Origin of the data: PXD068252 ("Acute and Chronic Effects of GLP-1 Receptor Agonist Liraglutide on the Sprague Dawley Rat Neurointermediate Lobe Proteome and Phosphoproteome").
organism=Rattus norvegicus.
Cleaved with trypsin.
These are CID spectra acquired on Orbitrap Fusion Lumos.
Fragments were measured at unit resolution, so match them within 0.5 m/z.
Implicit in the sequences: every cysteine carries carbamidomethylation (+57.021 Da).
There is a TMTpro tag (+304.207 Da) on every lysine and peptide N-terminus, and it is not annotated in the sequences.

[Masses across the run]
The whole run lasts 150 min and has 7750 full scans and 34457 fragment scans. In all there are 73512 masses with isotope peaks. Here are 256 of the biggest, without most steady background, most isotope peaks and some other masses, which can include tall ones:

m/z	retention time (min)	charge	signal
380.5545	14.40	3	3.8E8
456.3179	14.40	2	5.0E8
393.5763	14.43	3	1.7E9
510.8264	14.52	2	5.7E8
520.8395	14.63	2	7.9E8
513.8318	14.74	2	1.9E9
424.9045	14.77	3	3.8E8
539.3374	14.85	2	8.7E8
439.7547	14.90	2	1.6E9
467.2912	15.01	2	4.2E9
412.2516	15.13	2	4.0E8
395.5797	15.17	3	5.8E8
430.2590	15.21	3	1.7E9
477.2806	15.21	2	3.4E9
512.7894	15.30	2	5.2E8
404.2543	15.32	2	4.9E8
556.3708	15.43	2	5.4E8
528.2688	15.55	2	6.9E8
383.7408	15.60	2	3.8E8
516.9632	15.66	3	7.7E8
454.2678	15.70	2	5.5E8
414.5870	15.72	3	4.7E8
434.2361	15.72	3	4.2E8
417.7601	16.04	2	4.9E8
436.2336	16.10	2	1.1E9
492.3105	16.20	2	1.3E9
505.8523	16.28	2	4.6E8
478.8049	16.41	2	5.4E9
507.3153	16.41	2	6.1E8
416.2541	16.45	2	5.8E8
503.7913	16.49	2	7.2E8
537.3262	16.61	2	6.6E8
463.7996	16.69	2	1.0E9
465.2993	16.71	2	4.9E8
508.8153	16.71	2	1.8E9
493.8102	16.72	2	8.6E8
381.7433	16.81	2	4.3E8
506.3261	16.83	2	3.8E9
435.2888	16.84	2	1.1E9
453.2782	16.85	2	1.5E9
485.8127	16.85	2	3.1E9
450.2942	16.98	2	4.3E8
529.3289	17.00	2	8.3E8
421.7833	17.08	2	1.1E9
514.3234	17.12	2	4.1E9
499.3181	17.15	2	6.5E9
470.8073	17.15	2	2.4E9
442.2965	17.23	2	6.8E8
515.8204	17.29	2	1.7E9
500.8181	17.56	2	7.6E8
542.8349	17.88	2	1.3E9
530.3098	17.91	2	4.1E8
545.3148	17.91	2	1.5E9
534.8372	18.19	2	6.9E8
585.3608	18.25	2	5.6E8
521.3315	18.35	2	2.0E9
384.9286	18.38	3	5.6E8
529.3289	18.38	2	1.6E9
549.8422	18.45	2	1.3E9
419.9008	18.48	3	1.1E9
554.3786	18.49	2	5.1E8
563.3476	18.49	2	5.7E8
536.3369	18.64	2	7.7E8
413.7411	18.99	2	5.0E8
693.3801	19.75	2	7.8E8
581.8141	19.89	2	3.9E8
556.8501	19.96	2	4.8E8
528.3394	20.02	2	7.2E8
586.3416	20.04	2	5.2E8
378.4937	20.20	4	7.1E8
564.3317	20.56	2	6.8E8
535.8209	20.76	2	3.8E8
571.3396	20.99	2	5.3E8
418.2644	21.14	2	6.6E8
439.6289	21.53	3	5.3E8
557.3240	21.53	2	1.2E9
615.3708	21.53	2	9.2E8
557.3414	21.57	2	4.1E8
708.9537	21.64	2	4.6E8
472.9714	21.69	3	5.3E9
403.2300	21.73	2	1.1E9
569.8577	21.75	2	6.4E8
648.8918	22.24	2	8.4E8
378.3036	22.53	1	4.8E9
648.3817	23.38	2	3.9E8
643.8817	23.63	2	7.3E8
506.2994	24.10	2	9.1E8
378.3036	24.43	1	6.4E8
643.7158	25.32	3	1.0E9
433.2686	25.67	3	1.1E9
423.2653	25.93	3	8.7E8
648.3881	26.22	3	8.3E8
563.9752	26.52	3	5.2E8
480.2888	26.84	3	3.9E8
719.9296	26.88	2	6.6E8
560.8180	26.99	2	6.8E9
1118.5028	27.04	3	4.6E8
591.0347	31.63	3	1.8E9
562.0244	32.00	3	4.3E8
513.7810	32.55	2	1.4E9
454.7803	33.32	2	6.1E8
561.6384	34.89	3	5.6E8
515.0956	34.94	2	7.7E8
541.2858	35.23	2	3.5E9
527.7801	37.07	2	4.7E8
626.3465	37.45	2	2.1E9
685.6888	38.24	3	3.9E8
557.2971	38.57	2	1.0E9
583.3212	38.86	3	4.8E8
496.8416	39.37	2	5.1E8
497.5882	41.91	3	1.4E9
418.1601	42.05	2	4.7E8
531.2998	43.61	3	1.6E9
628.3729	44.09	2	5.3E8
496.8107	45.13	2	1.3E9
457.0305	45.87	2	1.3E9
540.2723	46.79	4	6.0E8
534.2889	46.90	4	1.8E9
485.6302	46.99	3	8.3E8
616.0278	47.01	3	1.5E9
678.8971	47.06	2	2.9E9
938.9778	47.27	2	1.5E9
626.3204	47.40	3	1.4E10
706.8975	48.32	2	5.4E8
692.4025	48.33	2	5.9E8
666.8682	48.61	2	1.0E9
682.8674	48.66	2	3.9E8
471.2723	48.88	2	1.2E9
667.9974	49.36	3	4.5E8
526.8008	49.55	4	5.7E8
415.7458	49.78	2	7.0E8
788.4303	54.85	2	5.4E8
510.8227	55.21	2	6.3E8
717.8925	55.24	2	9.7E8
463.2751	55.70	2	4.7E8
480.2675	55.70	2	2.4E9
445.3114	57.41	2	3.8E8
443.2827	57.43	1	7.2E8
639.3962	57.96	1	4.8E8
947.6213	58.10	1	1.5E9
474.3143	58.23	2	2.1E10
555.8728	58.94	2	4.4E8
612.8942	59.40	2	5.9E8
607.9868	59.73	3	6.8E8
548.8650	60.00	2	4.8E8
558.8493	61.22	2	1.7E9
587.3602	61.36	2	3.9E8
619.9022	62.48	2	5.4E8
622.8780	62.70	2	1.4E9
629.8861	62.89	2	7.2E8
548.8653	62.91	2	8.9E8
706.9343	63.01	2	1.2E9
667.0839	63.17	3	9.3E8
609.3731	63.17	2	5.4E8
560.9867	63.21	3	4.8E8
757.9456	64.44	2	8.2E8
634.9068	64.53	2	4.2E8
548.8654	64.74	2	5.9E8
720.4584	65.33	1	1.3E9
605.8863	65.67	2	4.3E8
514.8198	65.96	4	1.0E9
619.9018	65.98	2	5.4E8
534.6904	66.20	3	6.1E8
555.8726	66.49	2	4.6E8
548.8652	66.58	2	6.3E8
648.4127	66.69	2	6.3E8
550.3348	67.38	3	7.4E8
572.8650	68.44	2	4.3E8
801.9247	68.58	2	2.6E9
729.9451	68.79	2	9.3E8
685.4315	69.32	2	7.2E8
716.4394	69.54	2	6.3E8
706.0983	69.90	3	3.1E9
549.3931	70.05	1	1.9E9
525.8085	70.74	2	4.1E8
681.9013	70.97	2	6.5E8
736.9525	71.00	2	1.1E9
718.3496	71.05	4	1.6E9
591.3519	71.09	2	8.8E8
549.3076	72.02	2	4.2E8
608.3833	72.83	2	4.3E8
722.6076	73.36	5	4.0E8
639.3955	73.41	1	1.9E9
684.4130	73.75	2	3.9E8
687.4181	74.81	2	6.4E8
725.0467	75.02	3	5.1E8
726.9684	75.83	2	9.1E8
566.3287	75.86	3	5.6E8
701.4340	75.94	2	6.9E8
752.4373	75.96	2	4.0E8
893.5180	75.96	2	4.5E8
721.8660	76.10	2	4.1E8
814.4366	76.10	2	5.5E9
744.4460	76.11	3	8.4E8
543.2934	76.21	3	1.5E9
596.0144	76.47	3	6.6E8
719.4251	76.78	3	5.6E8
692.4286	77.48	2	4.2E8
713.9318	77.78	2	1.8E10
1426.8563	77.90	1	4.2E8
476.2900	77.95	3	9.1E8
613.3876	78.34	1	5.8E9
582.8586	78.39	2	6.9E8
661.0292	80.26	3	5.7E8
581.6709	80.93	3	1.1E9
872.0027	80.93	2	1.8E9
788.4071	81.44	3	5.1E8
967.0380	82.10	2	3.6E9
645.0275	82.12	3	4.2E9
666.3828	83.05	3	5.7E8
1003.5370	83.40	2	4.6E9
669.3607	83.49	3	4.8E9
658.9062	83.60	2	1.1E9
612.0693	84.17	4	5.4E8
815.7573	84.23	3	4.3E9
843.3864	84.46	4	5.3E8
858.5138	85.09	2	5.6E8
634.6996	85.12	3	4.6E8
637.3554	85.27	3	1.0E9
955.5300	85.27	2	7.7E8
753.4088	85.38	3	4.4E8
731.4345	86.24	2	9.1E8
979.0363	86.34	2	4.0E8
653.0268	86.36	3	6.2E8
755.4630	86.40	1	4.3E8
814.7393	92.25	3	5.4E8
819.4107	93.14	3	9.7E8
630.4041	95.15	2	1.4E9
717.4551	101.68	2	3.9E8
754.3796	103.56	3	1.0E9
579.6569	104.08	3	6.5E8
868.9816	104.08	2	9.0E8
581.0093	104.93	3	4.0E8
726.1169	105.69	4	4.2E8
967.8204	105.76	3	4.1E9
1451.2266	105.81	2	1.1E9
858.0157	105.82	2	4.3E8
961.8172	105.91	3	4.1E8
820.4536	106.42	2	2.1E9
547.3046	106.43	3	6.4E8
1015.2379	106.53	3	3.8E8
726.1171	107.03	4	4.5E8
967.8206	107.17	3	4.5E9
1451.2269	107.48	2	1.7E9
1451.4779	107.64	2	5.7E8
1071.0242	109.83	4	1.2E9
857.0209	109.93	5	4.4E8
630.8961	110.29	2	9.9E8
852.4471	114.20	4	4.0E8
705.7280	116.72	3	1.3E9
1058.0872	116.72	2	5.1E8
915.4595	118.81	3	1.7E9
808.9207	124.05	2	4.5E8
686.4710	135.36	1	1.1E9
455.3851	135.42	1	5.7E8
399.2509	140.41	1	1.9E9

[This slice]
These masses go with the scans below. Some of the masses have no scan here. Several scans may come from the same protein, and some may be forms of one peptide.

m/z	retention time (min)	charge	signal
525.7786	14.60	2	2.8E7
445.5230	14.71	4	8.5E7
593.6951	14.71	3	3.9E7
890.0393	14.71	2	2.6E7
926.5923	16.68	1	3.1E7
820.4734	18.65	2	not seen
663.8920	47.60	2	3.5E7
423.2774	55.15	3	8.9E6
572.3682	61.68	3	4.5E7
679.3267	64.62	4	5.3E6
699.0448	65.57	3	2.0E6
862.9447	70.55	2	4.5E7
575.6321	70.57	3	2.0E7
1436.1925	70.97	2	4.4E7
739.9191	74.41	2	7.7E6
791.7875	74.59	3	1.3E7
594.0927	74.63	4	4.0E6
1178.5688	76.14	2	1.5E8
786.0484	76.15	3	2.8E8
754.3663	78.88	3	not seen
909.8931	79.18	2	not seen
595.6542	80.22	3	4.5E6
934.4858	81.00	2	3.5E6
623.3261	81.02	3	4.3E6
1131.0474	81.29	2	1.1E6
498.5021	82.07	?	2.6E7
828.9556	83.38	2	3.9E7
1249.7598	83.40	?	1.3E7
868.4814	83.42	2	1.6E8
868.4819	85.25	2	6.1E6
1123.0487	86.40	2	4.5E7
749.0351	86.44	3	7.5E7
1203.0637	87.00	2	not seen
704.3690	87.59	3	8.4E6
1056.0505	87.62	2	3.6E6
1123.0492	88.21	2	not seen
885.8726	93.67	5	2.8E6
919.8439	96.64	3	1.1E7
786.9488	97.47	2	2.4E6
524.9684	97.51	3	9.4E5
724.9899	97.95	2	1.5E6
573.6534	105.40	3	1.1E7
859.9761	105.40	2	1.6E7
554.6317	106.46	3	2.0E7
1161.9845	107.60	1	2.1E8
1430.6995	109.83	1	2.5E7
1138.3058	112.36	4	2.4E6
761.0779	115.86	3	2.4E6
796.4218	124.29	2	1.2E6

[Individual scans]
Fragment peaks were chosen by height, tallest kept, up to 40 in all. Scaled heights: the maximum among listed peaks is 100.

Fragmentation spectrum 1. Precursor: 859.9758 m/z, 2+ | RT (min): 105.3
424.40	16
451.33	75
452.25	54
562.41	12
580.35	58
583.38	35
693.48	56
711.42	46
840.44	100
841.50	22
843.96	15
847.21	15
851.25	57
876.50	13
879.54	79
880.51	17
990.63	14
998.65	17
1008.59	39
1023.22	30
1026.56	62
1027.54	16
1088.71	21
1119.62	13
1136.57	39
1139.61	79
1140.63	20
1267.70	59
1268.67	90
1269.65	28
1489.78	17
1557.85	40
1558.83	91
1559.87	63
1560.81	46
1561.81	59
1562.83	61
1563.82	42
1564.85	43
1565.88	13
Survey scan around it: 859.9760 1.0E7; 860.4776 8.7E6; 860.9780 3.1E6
Hits:
  FMQEWLEK | 99%
Source protein: acylphosphatase (Acyp1, A0A0G2K899)
Annotation: 451.33: y1+, 580.35: y2+, 693.48: y3+, 879.54: y4+, 1008.59: y5+, 1136.57: y6+, 1267.70: y7+, 583.38: b2+, 711.42: b3+, 840.44: b4+, 1026.56: b5+, 1139.61: b6+, 1268.67: b7+, 562.41: y2-H2O+, 990.63: y5-H2O+, 1119.62: y6-NH3+, 424.40: a1+, 851.25: parent-H2O++, 841.50: b4+ 13C, 880.51: y4+ 13C, 1027.54: b5+ 13C, 1140.63: b6+ 13C, 1269.65: b7+ 13C

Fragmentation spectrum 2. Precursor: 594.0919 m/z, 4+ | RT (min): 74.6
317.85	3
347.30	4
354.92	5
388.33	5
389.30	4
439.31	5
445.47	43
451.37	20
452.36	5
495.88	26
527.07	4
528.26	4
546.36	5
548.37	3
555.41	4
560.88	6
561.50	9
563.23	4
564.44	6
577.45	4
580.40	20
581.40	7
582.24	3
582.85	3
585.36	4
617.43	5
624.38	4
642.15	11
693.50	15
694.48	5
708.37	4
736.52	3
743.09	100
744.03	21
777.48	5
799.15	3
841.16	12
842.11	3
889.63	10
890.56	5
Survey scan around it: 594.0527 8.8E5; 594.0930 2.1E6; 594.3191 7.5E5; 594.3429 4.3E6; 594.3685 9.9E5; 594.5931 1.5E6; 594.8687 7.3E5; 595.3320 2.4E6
Hits:
  LQACCDKPVLQ[+0.9840]K | 99%
Source protein: Albumin (Alb, P02770)
Annotation: 451.37: y1+, 580.40: y2+, 693.50: y3+, 347.30: y3++, 889.63: y5+, 445.47: y5++, 799.15: y8++, 546.36: b2+, 617.43: b3+, 777.48: b4+, 743.09: b7++, 841.16: b9++, 452.36: y1+ 13C, 581.40: y2+ 13C, 694.48: y3+ 13C, 890.56: y5+ 13C

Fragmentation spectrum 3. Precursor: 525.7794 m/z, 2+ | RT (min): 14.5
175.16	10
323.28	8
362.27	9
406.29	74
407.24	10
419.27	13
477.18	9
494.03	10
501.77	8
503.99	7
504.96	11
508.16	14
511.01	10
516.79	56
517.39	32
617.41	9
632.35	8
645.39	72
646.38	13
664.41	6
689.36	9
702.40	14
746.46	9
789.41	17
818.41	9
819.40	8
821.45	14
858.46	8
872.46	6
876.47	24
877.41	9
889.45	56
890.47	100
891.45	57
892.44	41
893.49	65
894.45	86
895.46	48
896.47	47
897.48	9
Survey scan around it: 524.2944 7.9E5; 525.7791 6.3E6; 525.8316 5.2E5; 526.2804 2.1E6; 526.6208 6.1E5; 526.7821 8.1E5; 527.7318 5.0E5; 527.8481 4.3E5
Hits:
  GGPEGSSR | 99%
Source protein: TAP binding protein (Tapbp, A0ABK0LGP5)
Annotation: 175.16: y1+, 406.29: y4+, 632.35: y6+, 689.36: y7+, 362.27: b1+, 419.27: b2+, 645.39: b4+, 702.40: b5+, 789.41: b6+, 876.47: b7+, 858.46: b7-H2O+, 617.41: a4+, 516.79: parent-H2O++, 407.24: y4+ 13C, 646.38: b4+ 13C, 877.41: b7+ 13C

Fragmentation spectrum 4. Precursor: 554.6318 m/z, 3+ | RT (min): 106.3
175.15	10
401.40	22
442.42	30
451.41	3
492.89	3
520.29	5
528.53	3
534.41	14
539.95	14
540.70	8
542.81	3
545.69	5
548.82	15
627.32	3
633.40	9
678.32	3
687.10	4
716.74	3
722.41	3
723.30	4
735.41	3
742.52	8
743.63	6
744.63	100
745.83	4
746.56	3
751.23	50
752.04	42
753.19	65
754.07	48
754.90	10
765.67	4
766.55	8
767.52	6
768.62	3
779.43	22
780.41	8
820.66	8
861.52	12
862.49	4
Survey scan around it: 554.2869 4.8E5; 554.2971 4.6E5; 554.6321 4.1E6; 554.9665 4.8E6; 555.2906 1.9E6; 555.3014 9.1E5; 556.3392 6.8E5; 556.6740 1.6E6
Hits: none found

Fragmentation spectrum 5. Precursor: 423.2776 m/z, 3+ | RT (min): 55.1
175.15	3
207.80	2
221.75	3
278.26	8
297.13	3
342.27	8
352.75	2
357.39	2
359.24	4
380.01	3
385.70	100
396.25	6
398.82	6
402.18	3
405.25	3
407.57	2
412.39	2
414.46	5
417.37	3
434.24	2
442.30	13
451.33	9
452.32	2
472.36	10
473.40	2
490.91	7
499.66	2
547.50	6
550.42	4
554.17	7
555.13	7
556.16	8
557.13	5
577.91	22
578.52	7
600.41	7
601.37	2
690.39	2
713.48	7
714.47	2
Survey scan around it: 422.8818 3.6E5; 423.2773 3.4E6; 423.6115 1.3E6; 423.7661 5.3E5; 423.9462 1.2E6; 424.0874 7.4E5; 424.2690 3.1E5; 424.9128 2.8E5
Hits:
  HIGALLALR | 99%
Source protein: Exocyst complex component 3 (Exoc3, Q62825)
Annotation: 175.15: y1+, 359.24: y3+, 472.36: y4+, 713.48: y7+, 357.39: y7++, 442.30: b1+, 278.26: b2++, 398.82: b5++, 490.91: b7++, 547.50: b8++, 342.27: b4++ or y3-NH3+, 473.40: y4+ 13C, 714.47: y7+ 13C

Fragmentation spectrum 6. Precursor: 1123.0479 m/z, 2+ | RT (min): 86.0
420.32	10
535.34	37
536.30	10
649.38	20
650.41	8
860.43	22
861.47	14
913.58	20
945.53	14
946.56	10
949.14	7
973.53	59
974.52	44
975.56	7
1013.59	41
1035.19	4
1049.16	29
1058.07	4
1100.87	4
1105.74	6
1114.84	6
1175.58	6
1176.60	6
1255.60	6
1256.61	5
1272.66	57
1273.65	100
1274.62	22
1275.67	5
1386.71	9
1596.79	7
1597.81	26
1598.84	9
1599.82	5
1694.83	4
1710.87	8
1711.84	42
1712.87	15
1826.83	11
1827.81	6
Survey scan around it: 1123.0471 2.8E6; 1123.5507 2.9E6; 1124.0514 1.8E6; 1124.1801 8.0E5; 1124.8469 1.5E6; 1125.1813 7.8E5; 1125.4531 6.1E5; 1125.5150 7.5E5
Hits:
  DDNPNLPPFQRPEAEAM | 90%
Source protein: Albumin (Alb, P02770)
Annotation: 1175.58: y10+, 1272.66: y11+, 1596.79: y14+, 1710.87: y15+, 913.58: y16++, 420.32: b1+, 535.34: b2+, 649.38: b3+, 860.43: b5+, 973.53: b6+, 1255.60: y11-NH3+, 945.53: a6+, 1114.84: parent-NH3++, 536.30: b2+ 13C, 650.41: b3+ 13C, 861.47: b5+ 13C, 974.52: b6+ 13C, 1256.61: y11-NH3+ 13C

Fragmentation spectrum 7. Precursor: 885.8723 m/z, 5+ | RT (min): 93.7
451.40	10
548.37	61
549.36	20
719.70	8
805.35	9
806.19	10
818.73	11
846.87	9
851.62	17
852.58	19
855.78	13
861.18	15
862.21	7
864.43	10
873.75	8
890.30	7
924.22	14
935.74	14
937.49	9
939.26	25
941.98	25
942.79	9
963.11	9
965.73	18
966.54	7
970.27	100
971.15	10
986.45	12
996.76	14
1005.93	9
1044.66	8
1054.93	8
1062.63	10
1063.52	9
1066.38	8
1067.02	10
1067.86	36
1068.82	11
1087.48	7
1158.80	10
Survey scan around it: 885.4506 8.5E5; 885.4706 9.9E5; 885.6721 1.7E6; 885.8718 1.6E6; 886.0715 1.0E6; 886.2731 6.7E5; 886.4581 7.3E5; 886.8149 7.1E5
Hits:
  TCVADENAENCDKSIHTLFGDKLCAIPK with an M+2 precursor | 90%
Source protein: Albumin (Alb, P02770)
Annotation: 451.40: y1+, 548.37: y2+, 719.70: y7++, 935.74: y11++, 1054.93: y13++, 851.62: b5+, 1158.80: b15++, 818.73: b16+++, 549.36: y2+ 13C

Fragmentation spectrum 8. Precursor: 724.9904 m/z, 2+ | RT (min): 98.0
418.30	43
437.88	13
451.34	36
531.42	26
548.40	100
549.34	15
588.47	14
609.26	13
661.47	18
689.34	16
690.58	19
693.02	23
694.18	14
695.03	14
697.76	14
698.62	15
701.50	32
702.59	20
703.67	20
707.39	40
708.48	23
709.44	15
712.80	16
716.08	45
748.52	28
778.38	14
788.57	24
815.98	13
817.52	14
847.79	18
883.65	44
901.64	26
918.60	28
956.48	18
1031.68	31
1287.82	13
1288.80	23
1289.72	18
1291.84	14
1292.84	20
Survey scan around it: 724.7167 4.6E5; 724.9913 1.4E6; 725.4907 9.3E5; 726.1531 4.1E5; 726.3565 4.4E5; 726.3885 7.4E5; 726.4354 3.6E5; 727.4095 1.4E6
Hits:
  LIGISLPK | 99%
Source protein: protein-tyrosine-phosphatase (Ptprj, A0A0G2JXZ9)
Annotation: 451.34: y1+, 548.40: y2+, 661.47: y3+, 748.52: y4+, 918.60: y6+, 1031.68: y7+, 418.30: b1+, 531.42: b2+, 588.47: b3+, 701.50: b4+, 788.57: b5+, 901.64: b6+, 883.65: b6-H2O+, 716.08: parent-H2O++, 549.34: y2+ 13C

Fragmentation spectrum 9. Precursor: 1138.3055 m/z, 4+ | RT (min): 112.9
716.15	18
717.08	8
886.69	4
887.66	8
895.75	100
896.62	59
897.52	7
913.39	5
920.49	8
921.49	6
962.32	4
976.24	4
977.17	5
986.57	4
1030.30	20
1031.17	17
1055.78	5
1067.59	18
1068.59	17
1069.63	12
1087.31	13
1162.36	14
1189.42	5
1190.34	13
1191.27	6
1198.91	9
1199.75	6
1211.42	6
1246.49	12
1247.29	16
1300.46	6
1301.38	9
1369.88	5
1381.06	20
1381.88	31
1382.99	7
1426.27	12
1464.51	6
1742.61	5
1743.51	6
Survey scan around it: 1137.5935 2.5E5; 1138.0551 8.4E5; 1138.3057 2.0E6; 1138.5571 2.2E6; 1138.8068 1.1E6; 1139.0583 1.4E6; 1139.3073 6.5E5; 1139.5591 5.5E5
Hits:
  SNTGGQAFPQCVFDHWQILPGDPFDNSSRPSQVVAETR with an M+1 precursor | 80%
  something else | 20%
Source protein: Elongation factor 2 (Eef2, P05197), if the peptide is right
Annotation: 986.57: y9+, 716.15: y13++, 895.75: y16++, 1030.30: y19++, 1300.46: y23++, 1426.27: y25++, 920.49: b7+, 1067.59: b8+, 976.24: b15++, 1246.49: b19++, 921.49: b7+ 13C

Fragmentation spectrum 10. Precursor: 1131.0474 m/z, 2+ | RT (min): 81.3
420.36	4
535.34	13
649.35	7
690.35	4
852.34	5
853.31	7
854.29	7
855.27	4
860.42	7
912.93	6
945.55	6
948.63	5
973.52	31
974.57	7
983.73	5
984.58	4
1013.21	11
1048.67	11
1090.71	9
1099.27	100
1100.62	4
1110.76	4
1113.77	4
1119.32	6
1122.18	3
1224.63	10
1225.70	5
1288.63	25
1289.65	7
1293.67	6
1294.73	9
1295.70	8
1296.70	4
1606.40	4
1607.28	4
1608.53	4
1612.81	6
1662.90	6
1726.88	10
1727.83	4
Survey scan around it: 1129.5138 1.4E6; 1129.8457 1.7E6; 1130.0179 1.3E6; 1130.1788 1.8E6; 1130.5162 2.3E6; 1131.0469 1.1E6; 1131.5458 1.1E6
Relative to scan 6, the neutral mass is about 16.00 Da heavier. Recurring here: scan 6's b1+, b2+, b3+, b5+ and b6+. Shifted by that mass: scan 6's y11+ to 1288.63, y14+ to 1612.81, y15+ to 1726.88.
Hits:
  DDNPNLPPFQRPEAEAM[+15.9949] | 98%
Source protein: Albumin (Alb, P02770)
Annotation: 1288.63: y11+, 1612.81: y14+, 1726.88: y15+, 420.36: b1+, 535.34: b2+, 649.35: b3+, 860.42: b5+, 973.52: b6+, 948.63: b14++, 1013.21: b15++, 1048.67: b16++, 945.55: a6+, 1122.18: parent-H2O++, 974.57: b6+ 13C, 1289.65: y11+ 13C, 1727.83: y15+ 13C

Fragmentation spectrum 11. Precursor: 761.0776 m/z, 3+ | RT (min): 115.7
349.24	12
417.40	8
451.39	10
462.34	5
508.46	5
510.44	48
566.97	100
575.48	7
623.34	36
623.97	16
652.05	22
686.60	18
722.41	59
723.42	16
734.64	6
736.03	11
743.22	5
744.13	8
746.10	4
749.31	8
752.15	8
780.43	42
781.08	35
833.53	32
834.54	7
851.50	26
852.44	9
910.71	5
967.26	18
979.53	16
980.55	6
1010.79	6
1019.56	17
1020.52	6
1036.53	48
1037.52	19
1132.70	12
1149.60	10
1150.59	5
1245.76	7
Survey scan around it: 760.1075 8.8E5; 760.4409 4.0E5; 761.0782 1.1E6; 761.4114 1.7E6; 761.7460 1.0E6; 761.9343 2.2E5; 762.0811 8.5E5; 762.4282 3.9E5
Hits:
  ASVAEAWLLGQEPYLSSR | 99%
Source protein: Spectrin beta chain (Sptbn1, A0ABK0L8D0)
Annotation: 349.24: y3+, 462.34: y4+, 722.41: y6+, 851.50: y7+, 979.53: y8+, 1036.53: y9+, 1149.60: y10+, 575.48: y10++, 833.53: b6+, 1019.56: b7+, 1132.70: b8+, 1245.76: b9+, 623.34: b9++, 652.05: b10++, 780.43: b12++, 910.71: b14++, 967.26: b15++, 1010.79: b16++, 417.40: b6++ or y7-H2O++, 723.42: y6+ 13C, 834.54: b6+ 13C, 852.44: y7+ 13C, 980.55: y8+ 13C, 1020.52: b7+ 13C, 1037.52: y9+ 13C, 1150.59: y10+ 13C

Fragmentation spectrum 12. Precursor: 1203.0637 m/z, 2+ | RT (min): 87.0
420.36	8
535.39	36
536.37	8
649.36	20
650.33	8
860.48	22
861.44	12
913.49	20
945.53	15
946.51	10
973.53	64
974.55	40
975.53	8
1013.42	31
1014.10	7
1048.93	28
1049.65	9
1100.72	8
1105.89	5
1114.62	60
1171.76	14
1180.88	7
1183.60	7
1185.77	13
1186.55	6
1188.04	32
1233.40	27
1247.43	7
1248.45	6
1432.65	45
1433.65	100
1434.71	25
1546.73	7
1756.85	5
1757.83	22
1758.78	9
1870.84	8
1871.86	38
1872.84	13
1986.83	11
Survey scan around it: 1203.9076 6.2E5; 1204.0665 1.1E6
Compared with scan 6, this peptide measures about 160.03 Da heavier. The peaks in common include scan 6's b1+, b2+, b3+, b5+ and b6+. Shifted by that mass: that scan's y11+ to 1432.65 (y12+ here), y14+ to 1756.85 (y15+ here), y15+ to 1870.84 (y16+ here).
Hits:
  DDNPNLPPFQRPEAEAMC | 90%
Source protein: Albumin (Alb, P02770)
Annotation: 1432.65: y12+, 1756.85: y15+, 1870.84: y16+, 420.36: b1+, 535.39: b2+, 649.36: b3+, 860.48: b5+, 973.53: b6+, 1013.42: b15++, 945.53: a6+, 536.37: b2+ 13C, 650.33: b3+ 13C, 861.44: b5+ 13C, 974.55: b6+ 13C

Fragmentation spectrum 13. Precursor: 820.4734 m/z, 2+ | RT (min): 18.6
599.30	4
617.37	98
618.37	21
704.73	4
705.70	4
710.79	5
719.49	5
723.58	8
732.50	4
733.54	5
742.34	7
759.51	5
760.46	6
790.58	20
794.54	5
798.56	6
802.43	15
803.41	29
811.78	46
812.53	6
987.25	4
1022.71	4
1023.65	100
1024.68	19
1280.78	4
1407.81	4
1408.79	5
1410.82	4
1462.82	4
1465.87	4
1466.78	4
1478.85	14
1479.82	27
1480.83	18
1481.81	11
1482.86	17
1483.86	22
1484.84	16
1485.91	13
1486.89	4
Hits:
  GKNDGTVQGR | 99%
Source protein: Dynactin subunit 1 (Dctn1, P28023)
Annotation: 617.37: y6+, 732.50: y7+, 794.54: b2+, 1023.65: b4+, 1280.78: b7+, 1408.79: b8+, 1465.87: b9+, 599.30: y6-H2O+, 811.78: parent-H2O++, 618.37: y6+ 13C, 1024.68: b4+ 13C, 1466.78: b9+ 13C

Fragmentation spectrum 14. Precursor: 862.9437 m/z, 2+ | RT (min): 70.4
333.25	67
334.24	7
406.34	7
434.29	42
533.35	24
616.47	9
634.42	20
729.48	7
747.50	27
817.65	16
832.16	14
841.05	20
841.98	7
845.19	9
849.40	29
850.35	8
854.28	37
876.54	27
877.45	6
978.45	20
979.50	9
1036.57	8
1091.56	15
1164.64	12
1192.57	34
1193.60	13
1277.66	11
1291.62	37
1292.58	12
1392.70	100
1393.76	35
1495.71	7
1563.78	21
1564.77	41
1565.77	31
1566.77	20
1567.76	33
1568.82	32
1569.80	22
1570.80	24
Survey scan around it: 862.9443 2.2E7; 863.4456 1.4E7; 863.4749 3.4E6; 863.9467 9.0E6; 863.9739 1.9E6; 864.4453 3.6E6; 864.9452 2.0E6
Hits:
  EVTIECQIDGTR | 99%
Source protein: Sodium/potassium-transporting ATPase subunit beta-3 (Atp1b3, Q63377)
Annotation: 333.25: y3+, 849.40: y7+, 978.45: y8+, 1091.56: y9+, 1192.57: y10+, 1291.62: y11+, 434.29: b1+, 533.35: b2+, 634.42: b3+, 747.50: b4+, 876.54: b5+, 1036.57: b6+, 1164.64: b7+, 1277.66: b8+, 1392.70: b9+, 616.47: b3-H2O+, 729.48: b4-H2O+, 406.34: a1+, 854.28: parent-H2O++, 850.35: y7+ 13C, 877.45: b5+ 13C, 979.50: y8+ 13C, 1193.60: y10+ 13C, 1292.58: y11+ 13C, 1393.76: b9+ 13C

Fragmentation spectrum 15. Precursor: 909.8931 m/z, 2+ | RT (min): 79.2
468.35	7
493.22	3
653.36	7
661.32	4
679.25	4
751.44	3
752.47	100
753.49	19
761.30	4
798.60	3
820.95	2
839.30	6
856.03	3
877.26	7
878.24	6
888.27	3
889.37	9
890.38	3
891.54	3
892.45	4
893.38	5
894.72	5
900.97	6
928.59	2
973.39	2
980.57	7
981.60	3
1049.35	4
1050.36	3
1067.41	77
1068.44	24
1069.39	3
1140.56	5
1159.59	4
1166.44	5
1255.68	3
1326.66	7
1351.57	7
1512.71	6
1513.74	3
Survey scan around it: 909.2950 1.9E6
Hits:
  YGQVPMCDAGEQC | 99%
Source protein: Isoform Short of Cocaine- and amphetamine-regulated transcript protein (Cartpt, P49192-2) (or a close relative)
Annotation: 493.22: y4+, 679.25: y6+, 839.30: y7+, 1067.41: y9+, 1166.44: y10+, 1351.57: y12+, 468.35: b1+, 653.36: b3+, 752.47: b4+, 980.57: b6+, 1140.56: b7+, 1255.68: b8+, 1326.66: b9+, 1512.71: b11+, 661.32: y6-H2O+, 1049.35: y9-H2O+, 900.97: parent-H2O++, 753.49: b4+ 13C, 981.60: b6+ 13C, 1068.44: y9+ 13C, 1513.74: b11+ 13C

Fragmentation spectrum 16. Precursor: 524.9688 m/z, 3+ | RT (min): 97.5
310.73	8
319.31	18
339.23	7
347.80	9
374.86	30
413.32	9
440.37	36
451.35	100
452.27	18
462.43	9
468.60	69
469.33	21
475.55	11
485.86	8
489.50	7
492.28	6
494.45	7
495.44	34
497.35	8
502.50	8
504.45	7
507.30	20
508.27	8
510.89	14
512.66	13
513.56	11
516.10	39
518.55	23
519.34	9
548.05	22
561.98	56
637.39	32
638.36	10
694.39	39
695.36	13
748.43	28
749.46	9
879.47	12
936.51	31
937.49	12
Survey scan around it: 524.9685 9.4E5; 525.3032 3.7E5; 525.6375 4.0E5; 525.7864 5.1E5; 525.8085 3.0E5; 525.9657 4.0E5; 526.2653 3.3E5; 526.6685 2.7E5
Hits:
  MLQAMGWK | 99%
Source protein: RNA-binding protein 10 (Rbm10, P70501)
Annotation: 451.35: y1+, 637.39: y2+, 319.31: y2++, 694.39: y3+, 347.80: y3++, 413.32: y4++, 512.66: y6++, 748.43: b4+, 374.86: b4++, 879.47: b5+, 440.37: b5++, 936.51: b6+, 468.60: b6++, 561.98: b7++, 452.27: y1+ 13C, 638.36: y2+ 13C, 695.36: y3+ 13C, 749.46: b4+ 13C, 937.49: b6+ 13C

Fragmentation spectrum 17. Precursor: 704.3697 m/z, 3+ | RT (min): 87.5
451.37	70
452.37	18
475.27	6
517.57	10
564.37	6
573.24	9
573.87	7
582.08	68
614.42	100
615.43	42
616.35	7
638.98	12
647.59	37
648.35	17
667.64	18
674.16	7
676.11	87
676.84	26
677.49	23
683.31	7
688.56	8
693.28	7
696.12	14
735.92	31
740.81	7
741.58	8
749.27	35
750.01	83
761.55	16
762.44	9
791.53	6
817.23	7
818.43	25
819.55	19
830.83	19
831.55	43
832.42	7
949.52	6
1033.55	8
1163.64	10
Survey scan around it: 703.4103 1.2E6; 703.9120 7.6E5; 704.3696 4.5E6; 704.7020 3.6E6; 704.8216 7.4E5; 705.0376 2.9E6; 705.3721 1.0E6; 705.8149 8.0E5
Hits:
  CVINNQEMGFYK | 99%
Source protein: Spectrin beta chain (Sptbn1, A0ABK0L8D0)
Annotation: 451.37: y1+, 614.42: y2+, 761.55: y3+, 818.43: y4+, 949.52: y5+, 475.27: y5++, 564.37: b2+, 677.49: b3+, 791.53: b4+, 1033.55: b6+, 517.57: b6++, 582.08: b7++, 647.59: b8++, 676.11: b9++, 749.27: b10++, 830.83: b11++, 452.37: y1+ 13C, 615.43: y2+ 13C, 762.44: y3+ 13C

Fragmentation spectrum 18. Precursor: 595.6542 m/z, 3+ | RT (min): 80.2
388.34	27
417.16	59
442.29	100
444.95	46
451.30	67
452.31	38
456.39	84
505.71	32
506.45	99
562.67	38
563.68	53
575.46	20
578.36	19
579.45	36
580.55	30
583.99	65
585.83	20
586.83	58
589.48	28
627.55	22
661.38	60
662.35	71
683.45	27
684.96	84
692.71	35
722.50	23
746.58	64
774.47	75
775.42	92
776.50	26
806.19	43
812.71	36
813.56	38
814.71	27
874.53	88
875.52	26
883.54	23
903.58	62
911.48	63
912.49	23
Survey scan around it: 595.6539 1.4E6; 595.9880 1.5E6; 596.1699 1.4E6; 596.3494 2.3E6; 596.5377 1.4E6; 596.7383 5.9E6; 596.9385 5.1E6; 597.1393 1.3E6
Hits:
  DGAGGLVHLEDLER | 99%
Source protein: protein-serine/threonine phosphatase (Ssh1, A0A8I6B0P9)
Annotation: 417.16: y3+, 661.38: y5+, 774.47: y6+, 911.48: y7+, 456.39: y7++, 505.71: y8++, 683.45: y13++, 662.35: b5+, 775.42: b6+, 874.53: b7+, 506.45: b8++, 627.55: b10++, 684.96: b11++, 806.19: b13++, 562.67: y9++ or b9++, 776.50: b6+ 13C, 875.52: b7+ 13C, 912.49: y7+ 13C

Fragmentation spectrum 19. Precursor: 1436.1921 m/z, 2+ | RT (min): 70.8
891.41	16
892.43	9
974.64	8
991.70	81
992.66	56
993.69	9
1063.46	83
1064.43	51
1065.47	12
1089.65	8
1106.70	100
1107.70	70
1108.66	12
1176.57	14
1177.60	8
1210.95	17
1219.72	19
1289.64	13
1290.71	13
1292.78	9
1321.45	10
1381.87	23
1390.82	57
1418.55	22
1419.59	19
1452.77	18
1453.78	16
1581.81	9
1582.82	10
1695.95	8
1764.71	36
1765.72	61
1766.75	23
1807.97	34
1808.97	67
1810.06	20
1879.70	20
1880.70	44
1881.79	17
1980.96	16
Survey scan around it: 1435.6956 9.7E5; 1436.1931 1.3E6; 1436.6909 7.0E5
Hits:
  ECCHGDLLECADDRAELAK with an M+1 precursor | 99%
Source protein: Albumin (Alb, P02770)
Annotation: 991.70: y6+, 1106.70: y7+, 1292.78: y9+, 1452.77: y10+, 1581.81: y11+, 1807.97: y13+, 891.41: b4+, 1063.46: b6+, 1176.57: b7+, 1289.64: b8+, 1418.55: b9+, 1764.71: b12+, 1879.70: b13+, 974.64: y6-NH3+, 1089.65: y7-NH3+, 892.43: b4+ 13C, 992.66: y6+ 13C, 1064.43: b6+ 13C, 1107.70: y7+ 13C, 1177.60: b7+ 13C, 1290.71: b8+ 13C, 1419.59: b9+ 13C, 1453.78: y10+ 13C, 1582.82: y11+ 13C

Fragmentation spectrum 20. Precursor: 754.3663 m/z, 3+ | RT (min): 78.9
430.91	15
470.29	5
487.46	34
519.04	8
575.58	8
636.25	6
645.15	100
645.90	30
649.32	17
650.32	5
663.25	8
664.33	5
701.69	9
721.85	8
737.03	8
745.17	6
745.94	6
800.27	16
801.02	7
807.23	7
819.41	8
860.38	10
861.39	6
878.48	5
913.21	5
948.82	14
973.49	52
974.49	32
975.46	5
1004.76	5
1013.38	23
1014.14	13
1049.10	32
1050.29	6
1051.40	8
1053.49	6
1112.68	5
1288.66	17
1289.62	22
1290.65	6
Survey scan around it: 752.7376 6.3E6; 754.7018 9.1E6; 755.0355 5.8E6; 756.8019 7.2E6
The same neutral mass as scan 10, at another charge, but 2 min earlier. The peaks in common include scan 10's b3+, b5+, b6+, b14++, b15++ and y11+.
Hits:
  DDNPNLPPFQRPEAEAM[+15.9949] | 98%
Source protein: Albumin (Alb, P02770)
Annotation: 663.25: y6+, 819.41: y7+, 1288.66: y11+, 645.15: y11++, 701.69: y12++, 649.32: b3+, 860.38: b5+, 430.91: b5++, 973.49: b6+, 487.46: b6++, 721.85: b10++, 800.27: b11++, 948.82: b14++, 1013.38: b15++, 1053.49: b7-NH3+, 575.58: b8-H2O++, 650.32: b3+ 13C, 861.39: b5+ 13C, 974.49: b6+ 13C

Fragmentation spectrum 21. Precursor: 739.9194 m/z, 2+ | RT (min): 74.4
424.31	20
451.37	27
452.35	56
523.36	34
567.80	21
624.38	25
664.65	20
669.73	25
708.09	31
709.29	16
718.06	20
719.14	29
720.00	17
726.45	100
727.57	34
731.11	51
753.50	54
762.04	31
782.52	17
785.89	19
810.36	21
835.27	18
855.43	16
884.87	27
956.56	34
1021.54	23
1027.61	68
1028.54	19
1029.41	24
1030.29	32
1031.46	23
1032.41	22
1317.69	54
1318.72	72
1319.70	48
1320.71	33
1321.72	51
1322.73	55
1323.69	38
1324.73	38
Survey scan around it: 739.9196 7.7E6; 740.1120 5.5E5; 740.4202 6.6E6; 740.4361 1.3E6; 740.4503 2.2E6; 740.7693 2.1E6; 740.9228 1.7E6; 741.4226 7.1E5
Hits:
  FATEGPNLVAR | 99%
Source protein: Albumin (Alb, P02770)
Annotation: 726.45: y7+, 855.43: y8+, 956.56: y9+, 1027.61: y10+, 452.35: b1+, 523.36: b2+, 624.38: b3+, 753.50: b4+, 810.36: b5+, 1021.54: b7+, 424.31: a1+, 782.52: a5+, 731.11: parent-H2O++, 727.57: y7+ 13C, 1028.54: y10+ 13C

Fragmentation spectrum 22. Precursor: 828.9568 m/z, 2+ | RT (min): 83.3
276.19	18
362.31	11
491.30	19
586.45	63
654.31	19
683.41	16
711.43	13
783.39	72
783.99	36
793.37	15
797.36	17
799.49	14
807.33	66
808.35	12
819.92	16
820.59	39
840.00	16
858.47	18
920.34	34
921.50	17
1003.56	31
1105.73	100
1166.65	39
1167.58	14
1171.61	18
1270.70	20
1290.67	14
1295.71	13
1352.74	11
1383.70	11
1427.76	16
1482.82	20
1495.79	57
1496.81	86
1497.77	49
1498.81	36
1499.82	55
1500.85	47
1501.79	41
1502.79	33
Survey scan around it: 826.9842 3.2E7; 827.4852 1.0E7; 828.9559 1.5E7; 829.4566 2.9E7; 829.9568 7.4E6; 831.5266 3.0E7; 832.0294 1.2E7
Hits:
  GEYGFQNAVLVR | 99%
Source protein: Albumin (Alb, P02770)
Annotation: 799.49: y7+, 1003.56: y9+, 1166.65: y10+, 1295.71: y11+, 362.31: b1+, 491.30: b2+, 654.31: b3+, 711.43: b4+, 858.47: b5+, 1171.61: b8+, 1270.70: b9+, 1383.70: b10+, 1482.82: b11+, 683.41: a4+, 819.92: parent-H2O++, 1167.58: y10+ 13C

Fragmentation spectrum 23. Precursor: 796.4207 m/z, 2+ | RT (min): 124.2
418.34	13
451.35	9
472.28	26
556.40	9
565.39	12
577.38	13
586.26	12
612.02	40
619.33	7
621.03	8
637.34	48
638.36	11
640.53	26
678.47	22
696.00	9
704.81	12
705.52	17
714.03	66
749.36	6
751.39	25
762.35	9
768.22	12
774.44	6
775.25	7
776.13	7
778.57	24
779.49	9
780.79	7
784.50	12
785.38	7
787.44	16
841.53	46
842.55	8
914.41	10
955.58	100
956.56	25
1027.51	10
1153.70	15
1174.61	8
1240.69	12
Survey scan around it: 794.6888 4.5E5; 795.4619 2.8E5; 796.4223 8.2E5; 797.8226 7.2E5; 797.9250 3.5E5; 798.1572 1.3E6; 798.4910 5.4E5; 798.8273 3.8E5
Hits:
  LFIYNPTSGEF | 99%
Source protein: Sodium/potassium-transporting ATPase subunit beta-3 (Atp1b3, Q63377)
Annotation: 637.34: y6+, 751.39: y7+, 914.41: y8+, 1027.51: y9+, 1174.61: y10+, 418.34: b1+, 565.39: b2+, 678.47: b3+, 841.53: b4+, 955.58: b5+, 1153.70: b7+, 1240.69: b8+, 619.33: y6-H2O+, 787.44: parent-H2O++, 638.36: y6+ 13C, 842.55: b4+ 13C, 956.56: b5+ 13C

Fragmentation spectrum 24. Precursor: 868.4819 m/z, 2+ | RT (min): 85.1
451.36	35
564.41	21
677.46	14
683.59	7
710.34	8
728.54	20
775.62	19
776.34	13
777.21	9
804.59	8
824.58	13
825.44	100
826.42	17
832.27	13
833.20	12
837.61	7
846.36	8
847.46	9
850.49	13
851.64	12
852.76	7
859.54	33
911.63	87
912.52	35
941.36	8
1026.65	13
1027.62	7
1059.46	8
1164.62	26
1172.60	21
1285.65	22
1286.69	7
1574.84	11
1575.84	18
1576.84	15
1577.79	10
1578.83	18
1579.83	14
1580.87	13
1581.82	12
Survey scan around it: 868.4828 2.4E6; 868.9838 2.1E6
Hits:
  GTSCN[+0.9840]SFLLK | 99%
Source protein: Isoform Short of Cocaine- and amphetamine-regulated transcript protein (Cartpt, P49192-2) (or a close relative)
Annotation: 451.36: y1+, 564.41: y2+, 677.46: y3+, 824.58: y4+, 911.63: y5+, 1026.65: y6+, 710.34: b4+, 825.44: b5+, 1059.46: b7+, 1172.60: b8+, 1285.65: b9+, 859.54: parent-H2O++, 826.42: b5+ 13C, 1027.62: y6+ 13C, 1286.69: b9+ 13C

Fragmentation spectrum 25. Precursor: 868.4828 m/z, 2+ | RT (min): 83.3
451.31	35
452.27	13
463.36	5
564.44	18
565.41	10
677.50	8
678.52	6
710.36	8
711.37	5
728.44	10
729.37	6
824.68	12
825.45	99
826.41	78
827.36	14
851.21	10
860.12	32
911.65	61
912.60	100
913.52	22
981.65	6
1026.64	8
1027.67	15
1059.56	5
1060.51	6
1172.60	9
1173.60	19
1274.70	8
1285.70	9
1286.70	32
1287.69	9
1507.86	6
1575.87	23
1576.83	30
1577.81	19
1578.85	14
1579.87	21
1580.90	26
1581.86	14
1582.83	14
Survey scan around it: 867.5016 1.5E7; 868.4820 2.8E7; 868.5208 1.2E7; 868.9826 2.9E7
The same precursor as scan 24, but 2 min earlier. Shared peaks include that scan's b8+, b9+, y1+, y2+, y3+, y4+, y5+ and y6+.
Hits:
  GTSCN[+0.9840]SFLLK | 99%
Source protein: Isoform Short of Cocaine- and amphetamine-regulated transcript protein (Cartpt, P49192-2) (or a close relative)
Annotation: 451.31: y1+, 564.44: y2+, 677.50: y3+, 824.68: y4+, 911.65: y5+, 1026.64: y6+, 463.36: b2+, 710.36: b4+, 825.45: b5+, 912.60: b6+, 1059.56: b7+, 1172.60: b8+, 1285.70: b9+, 452.27: y1+ 13C, 913.52: b6+ 13C

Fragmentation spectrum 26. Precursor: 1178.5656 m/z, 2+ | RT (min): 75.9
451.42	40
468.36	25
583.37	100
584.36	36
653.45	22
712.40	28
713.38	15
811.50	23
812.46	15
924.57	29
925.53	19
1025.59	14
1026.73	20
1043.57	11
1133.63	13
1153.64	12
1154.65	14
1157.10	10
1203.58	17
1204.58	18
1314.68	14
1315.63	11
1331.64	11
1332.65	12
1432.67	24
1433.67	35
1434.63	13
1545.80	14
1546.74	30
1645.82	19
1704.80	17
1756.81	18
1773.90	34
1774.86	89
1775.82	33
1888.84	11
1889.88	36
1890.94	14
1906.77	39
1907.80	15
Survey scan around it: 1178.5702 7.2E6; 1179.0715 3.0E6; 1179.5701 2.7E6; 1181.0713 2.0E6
Hits:
  YN[+0.9840]EVLTQCCTESDK | 99%
Source protein: Albumin (Alb, P02770)
Annotation: 451.42: y1+, 653.45: y3+, 1043.57: y6+, 1203.58: y7+, 1331.64: y8+, 1432.67: y9+, 1545.80: y10+, 1773.90: y12+, 468.36: b1+, 583.37: b2+, 712.40: b3+, 811.50: b4+, 924.57: b5+, 1025.59: b6+, 1153.64: b7+, 1314.68: y8-NH3+, 1756.81: y12-NH3+, 1546.74: a10+, 1888.84: y13+ or b13-NH3+, 584.36: b2+ 13C, 713.38: b3+ 13C, 812.46: b4+ 13C, 925.53: b5+ 13C, 1315.63: y8-NH3+ 13C

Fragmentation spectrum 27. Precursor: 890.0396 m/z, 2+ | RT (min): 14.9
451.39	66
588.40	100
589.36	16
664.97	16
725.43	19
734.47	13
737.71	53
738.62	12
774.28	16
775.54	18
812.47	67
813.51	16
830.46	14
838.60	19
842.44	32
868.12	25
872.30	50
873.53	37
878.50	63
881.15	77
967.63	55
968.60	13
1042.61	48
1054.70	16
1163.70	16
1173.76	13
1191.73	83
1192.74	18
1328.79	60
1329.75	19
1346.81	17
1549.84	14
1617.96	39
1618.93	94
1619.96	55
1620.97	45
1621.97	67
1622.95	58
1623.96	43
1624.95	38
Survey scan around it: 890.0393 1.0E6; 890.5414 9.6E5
Hits:
  KTESHHK | 99%
Source protein: Histone H2A type 1-C (P0C169) (or a close relative)
Annotation: 451.39: y1+, 588.40: y2+, 725.43: y3+, 812.47: y4+, 1042.61: y6+, 737.71: b1+, 838.60: b2+, 967.63: b3+, 1054.70: b4+, 1191.73: b5+, 1328.79: b6+, 664.97: b6++, 1173.76: b5-H2O+, 1163.70: a5+, 881.15: parent-H2O++, 589.36: y2+ 13C, 738.62: b1+ 13C, 813.51: y4+ 13C, 968.60: b3+ 13C, 1192.74: b5+ 13C, 1329.75: b6+ 13C

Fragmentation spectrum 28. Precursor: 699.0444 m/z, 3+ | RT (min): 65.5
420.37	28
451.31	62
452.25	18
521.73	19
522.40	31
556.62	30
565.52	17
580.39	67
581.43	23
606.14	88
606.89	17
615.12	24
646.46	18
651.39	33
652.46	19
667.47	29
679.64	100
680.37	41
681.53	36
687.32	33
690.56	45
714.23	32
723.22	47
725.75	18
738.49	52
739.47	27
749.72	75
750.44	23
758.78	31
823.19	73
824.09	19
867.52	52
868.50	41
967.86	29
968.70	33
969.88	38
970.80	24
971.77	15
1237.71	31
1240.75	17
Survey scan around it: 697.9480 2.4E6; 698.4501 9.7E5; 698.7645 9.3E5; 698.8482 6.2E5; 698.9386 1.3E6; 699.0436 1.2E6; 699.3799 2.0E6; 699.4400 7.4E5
Hits:
  N[+0.9840]IIHGSDSVESAEK | 95%
Source protein: Nucleoside diphosphate kinase B (Nme2, P19804) (or a close relative)
Annotation: 451.31: y1+, 580.39: y2+, 651.39: y3+, 738.49: y4+, 867.52: y5+, 725.75: y11++, 420.37: b1+, 646.46: b3+, 565.52: b8++, 615.12: b9++, 679.64: b10++, 723.22: b11++, 758.78: b12++, 823.19: b13++, 521.73: b7++ or y12+++, 452.25: y1+ 13C, 581.43: y2+ 13C, 739.47: y4+ 13C

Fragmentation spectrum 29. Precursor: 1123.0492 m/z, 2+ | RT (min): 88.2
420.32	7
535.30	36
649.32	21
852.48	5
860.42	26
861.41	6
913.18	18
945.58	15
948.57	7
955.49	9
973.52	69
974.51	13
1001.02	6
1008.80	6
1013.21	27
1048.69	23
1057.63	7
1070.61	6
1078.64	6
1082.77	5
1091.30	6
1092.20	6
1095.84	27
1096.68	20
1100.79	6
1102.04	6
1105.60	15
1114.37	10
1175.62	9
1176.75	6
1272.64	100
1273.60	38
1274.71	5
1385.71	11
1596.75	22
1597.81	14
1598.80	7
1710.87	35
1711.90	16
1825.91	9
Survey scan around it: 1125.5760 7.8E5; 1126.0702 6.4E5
Same precursor as scan 6, but 2 min later. The peaks in common include scan 6's b2+, b3+, b5+, b6+, y10+, y11+, y14+ and y15+.
Hits:
  DDNPNLPPFQRPEAEAM | 99%
Source protein: Albumin (Alb, P02770)
Annotation: 1078.64: y9+, 1175.62: y10+, 1272.64: y11+, 1385.71: y12+, 1596.75: y14+, 1710.87: y15+, 1825.91: y16+, 420.32: b1+, 535.30: b2+, 649.32: b3+, 860.42: b5+, 973.52: b6+, 1070.61: b7+, 913.18: b13++, 948.57: b14++, 1013.21: b15++, 1048.69: b16++, 955.49: b6-H2O+, 945.58: a6+, 1114.37: parent-H2O++, 861.41: b5+ 13C, 974.51: b6+ 13C, 1176.75: y10+ 13C, 1273.60: y11+ 13C, 1597.81: y14+ 13C, 1711.90: y15+ 13C

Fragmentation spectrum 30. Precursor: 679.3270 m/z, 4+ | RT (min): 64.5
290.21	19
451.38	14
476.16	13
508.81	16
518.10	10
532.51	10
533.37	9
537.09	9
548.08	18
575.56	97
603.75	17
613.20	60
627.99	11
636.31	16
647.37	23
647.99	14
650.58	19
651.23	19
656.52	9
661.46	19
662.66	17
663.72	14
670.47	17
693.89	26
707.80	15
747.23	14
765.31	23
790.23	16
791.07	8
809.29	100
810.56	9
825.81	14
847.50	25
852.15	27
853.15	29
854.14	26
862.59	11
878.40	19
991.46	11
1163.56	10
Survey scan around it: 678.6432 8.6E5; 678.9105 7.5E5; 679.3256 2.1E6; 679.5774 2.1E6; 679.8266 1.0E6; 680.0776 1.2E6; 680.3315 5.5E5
Hits:
  IN[+0.9840]KECCHGDLLECADDR | 95%
Source protein: Albumin (Alb, P02770)
Annotation: 290.21: y2+, 476.16: y4+, 636.31: y5+, 765.31: y6+, 878.40: y7+, 991.46: y8+, 1163.56: y10+, 548.08: b4++, 627.99: b5++, 537.09: b8+++, 862.59: b9++, 575.56: b9+++, 613.20: b10+++, 693.89: b12+++, 809.29: b15+++, 747.23: y6-H2O+ or b13+++

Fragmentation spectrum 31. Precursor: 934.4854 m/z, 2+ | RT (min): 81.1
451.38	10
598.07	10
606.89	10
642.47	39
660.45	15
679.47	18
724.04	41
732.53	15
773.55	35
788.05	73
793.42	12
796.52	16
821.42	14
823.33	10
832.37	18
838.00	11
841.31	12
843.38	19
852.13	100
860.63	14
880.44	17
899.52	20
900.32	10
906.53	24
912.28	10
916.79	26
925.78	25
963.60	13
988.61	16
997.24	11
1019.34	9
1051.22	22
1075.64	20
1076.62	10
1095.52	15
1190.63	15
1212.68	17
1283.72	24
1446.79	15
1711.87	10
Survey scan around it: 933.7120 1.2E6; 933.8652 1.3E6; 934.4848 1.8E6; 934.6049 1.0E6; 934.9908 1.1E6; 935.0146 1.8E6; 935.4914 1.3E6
Hits:
  QNLLSQSHAYQQF | 99%
Source protein: Spectrin beta chain (Sptbn1, A0ABK0L8D0)
Annotation: 793.42: y6+, 880.44: y7+, 1095.52: y9+, 660.45: b3+, 773.55: b4+, 860.63: b5+, 988.61: b6+, 1075.64: b7+, 1212.68: b8+, 606.89: b8++, 1283.72: b9+, 1446.79: b10+, 724.04: b10++, 788.05: b11++, 852.13: b12++, 1190.63: y10-H2O+, 642.47: b3-H2O+, 925.78: parent-H2O++, 1076.62: b7+ 13C

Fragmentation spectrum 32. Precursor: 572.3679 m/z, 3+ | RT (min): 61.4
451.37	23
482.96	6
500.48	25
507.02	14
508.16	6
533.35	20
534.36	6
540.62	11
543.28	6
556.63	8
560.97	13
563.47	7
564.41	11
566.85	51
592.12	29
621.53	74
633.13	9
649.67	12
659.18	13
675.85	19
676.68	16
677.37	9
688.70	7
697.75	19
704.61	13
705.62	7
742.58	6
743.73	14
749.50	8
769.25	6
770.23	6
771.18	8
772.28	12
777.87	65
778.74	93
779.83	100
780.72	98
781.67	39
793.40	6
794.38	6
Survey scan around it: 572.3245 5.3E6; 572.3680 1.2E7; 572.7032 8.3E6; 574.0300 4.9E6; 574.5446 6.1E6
Hits:
  LDAVKEK | 90%
Source protein: Albumin (Alb, P02770)
Annotation: 451.37: y1+, 507.02: y3++, 556.63: y4++, 592.12: y5++, 649.67: y6++, 533.35: b2+, 633.13: b6++, 534.36: b2+ 13C

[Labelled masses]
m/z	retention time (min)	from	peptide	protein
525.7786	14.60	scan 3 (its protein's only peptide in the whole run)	GGPEGSSR	Tapbp (rests on one peptide)
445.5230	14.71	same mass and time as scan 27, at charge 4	KTESHHK	Histone H2A type 1-C (P0C169) (or a close relative)
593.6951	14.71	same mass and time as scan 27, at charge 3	KTESHHK	Histone H2A type 1-C (P0C169) (or a close relative)
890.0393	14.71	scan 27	KTESHHK	Histone H2A type 1-C (P0C169) (or a close relative)
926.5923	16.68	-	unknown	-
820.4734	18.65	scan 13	GKNDGTVQGR	Dctn1
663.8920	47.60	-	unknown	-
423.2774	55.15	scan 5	HIGALLALR	Exoc3
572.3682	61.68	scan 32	LDAVKEK	Alb
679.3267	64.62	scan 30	IN[+0.9840]KECCHGDLLECADDR	Alb
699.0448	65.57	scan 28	N[+0.9840]IIHGSDSVESAEK	Nme2 (or a close relative)
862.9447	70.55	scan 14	EVTIECQIDGTR	Atp1b3
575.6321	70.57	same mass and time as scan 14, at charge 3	EVTIECQIDGTR	Atp1b3
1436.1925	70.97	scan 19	ECCHGDLLECADDRAELAK with an M+1 precursor	Alb
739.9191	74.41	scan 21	FATEGPNLVAR	Alb
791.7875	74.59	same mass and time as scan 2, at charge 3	LQACCDKPVLQ[+0.9840]K	Alb
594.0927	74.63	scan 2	LQACCDKPVLQ[+0.9840]K	Alb
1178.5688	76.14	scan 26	YN[+0.9840]EVLTQCCTESDK	Alb
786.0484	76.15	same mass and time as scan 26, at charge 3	YN[+0.9840]EVLTQCCTESDK	Alb
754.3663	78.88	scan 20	DDNPNLPPFQRPEAEAM[+15.9949]	Alb
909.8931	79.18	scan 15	YGQVPMCDAGEQC	Cartpt (or a close relative)
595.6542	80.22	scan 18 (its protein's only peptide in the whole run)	DGAGGLVHLEDLER	Ssh1 (rests on one peptide)
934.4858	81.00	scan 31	QNLLSQSHAYQQF	Sptbn1
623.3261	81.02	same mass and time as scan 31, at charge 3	QNLLSQSHAYQQF	Sptbn1
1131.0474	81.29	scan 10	DDNPNLPPFQRPEAEAM[+15.9949]	Alb
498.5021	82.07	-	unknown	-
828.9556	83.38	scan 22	GEYGFQNAVLVR	Alb
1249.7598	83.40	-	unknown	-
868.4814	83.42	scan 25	GTSCN[+0.9840]SFLLK	Cartpt (or a close relative)
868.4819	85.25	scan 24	GTSCN[+0.9840]SFLLK	Cartpt (or a close relative)
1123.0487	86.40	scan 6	DDNPNLPPFQRPEAEAM	Alb
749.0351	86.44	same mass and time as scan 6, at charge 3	DDNPNLPPFQRPEAEAM	Alb
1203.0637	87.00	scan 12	DDNPNLPPFQRPEAEAMC	Alb
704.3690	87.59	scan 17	CVINNQEMGFYK	Sptbn1
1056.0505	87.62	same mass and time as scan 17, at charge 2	CVINNQEMGFYK	Sptbn1
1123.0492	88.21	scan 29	DDNPNLPPFQRPEAEAM	Alb
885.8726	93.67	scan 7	TCVADENAENCDKSIHTLFGDKLCAIPK with an M+2 precursor	Alb
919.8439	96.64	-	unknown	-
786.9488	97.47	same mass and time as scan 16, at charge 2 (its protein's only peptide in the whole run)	MLQAMGWK	Rbm10 (rests on one peptide)
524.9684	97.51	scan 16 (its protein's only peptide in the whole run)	MLQAMGWK	Rbm10 (rests on one peptide)
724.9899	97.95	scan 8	LIGISLPK	Ptprj
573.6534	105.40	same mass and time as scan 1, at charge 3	FMQEWLEK	Acyp1
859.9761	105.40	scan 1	FMQEWLEK	Acyp1
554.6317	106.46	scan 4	unknown	-
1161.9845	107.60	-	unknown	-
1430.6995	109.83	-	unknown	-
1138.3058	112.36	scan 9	SNTGGQAFPQCVFDHWQILPGDPFDNSSRPSQVVAETR with an M+1 precursor (uncertain)	Eef2, if the peptide is right
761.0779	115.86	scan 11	ASVAEAWLLGQEPYLSSR	Sptbn1
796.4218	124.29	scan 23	LFIYNPTSGEF	Atp1b3

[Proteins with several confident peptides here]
- Scans 2, 6, 7, 10, 12, 19, 20, 21, 22, 26, 29, 30 and 32: 10 peptides of Albumin (Alb, P02770). These scans cover residues 76-103, 131-148, 185-198, 206-212, 265-286, 299-310, 423-434 and 592-602 of its 608 residues.
- Scans 11, 17 and 31: 3 peptides of Spectrin beta chain (Sptbn1, A0ABK0L8D0). These scans cover residues 1149-1161, 2013-2030 and 2213-2224 of its 2350 residues.
- Scans 14 and 23: 2 peptides of Sodium/potassium-transporting ATPase subunit beta-3 (Atp1b3, Q63377). These scans cover residues 18-28 and 245-256 of its 279 residues.
- Scans 15, 24 and 25: 2 peptides of Isoform Short of Cocaine- and amphetamine-regulated transcript protein (Cartpt, P49192-2). These scans cover residues 76-88 and 105-114 of its 116 residues. Each could also come from a close relative.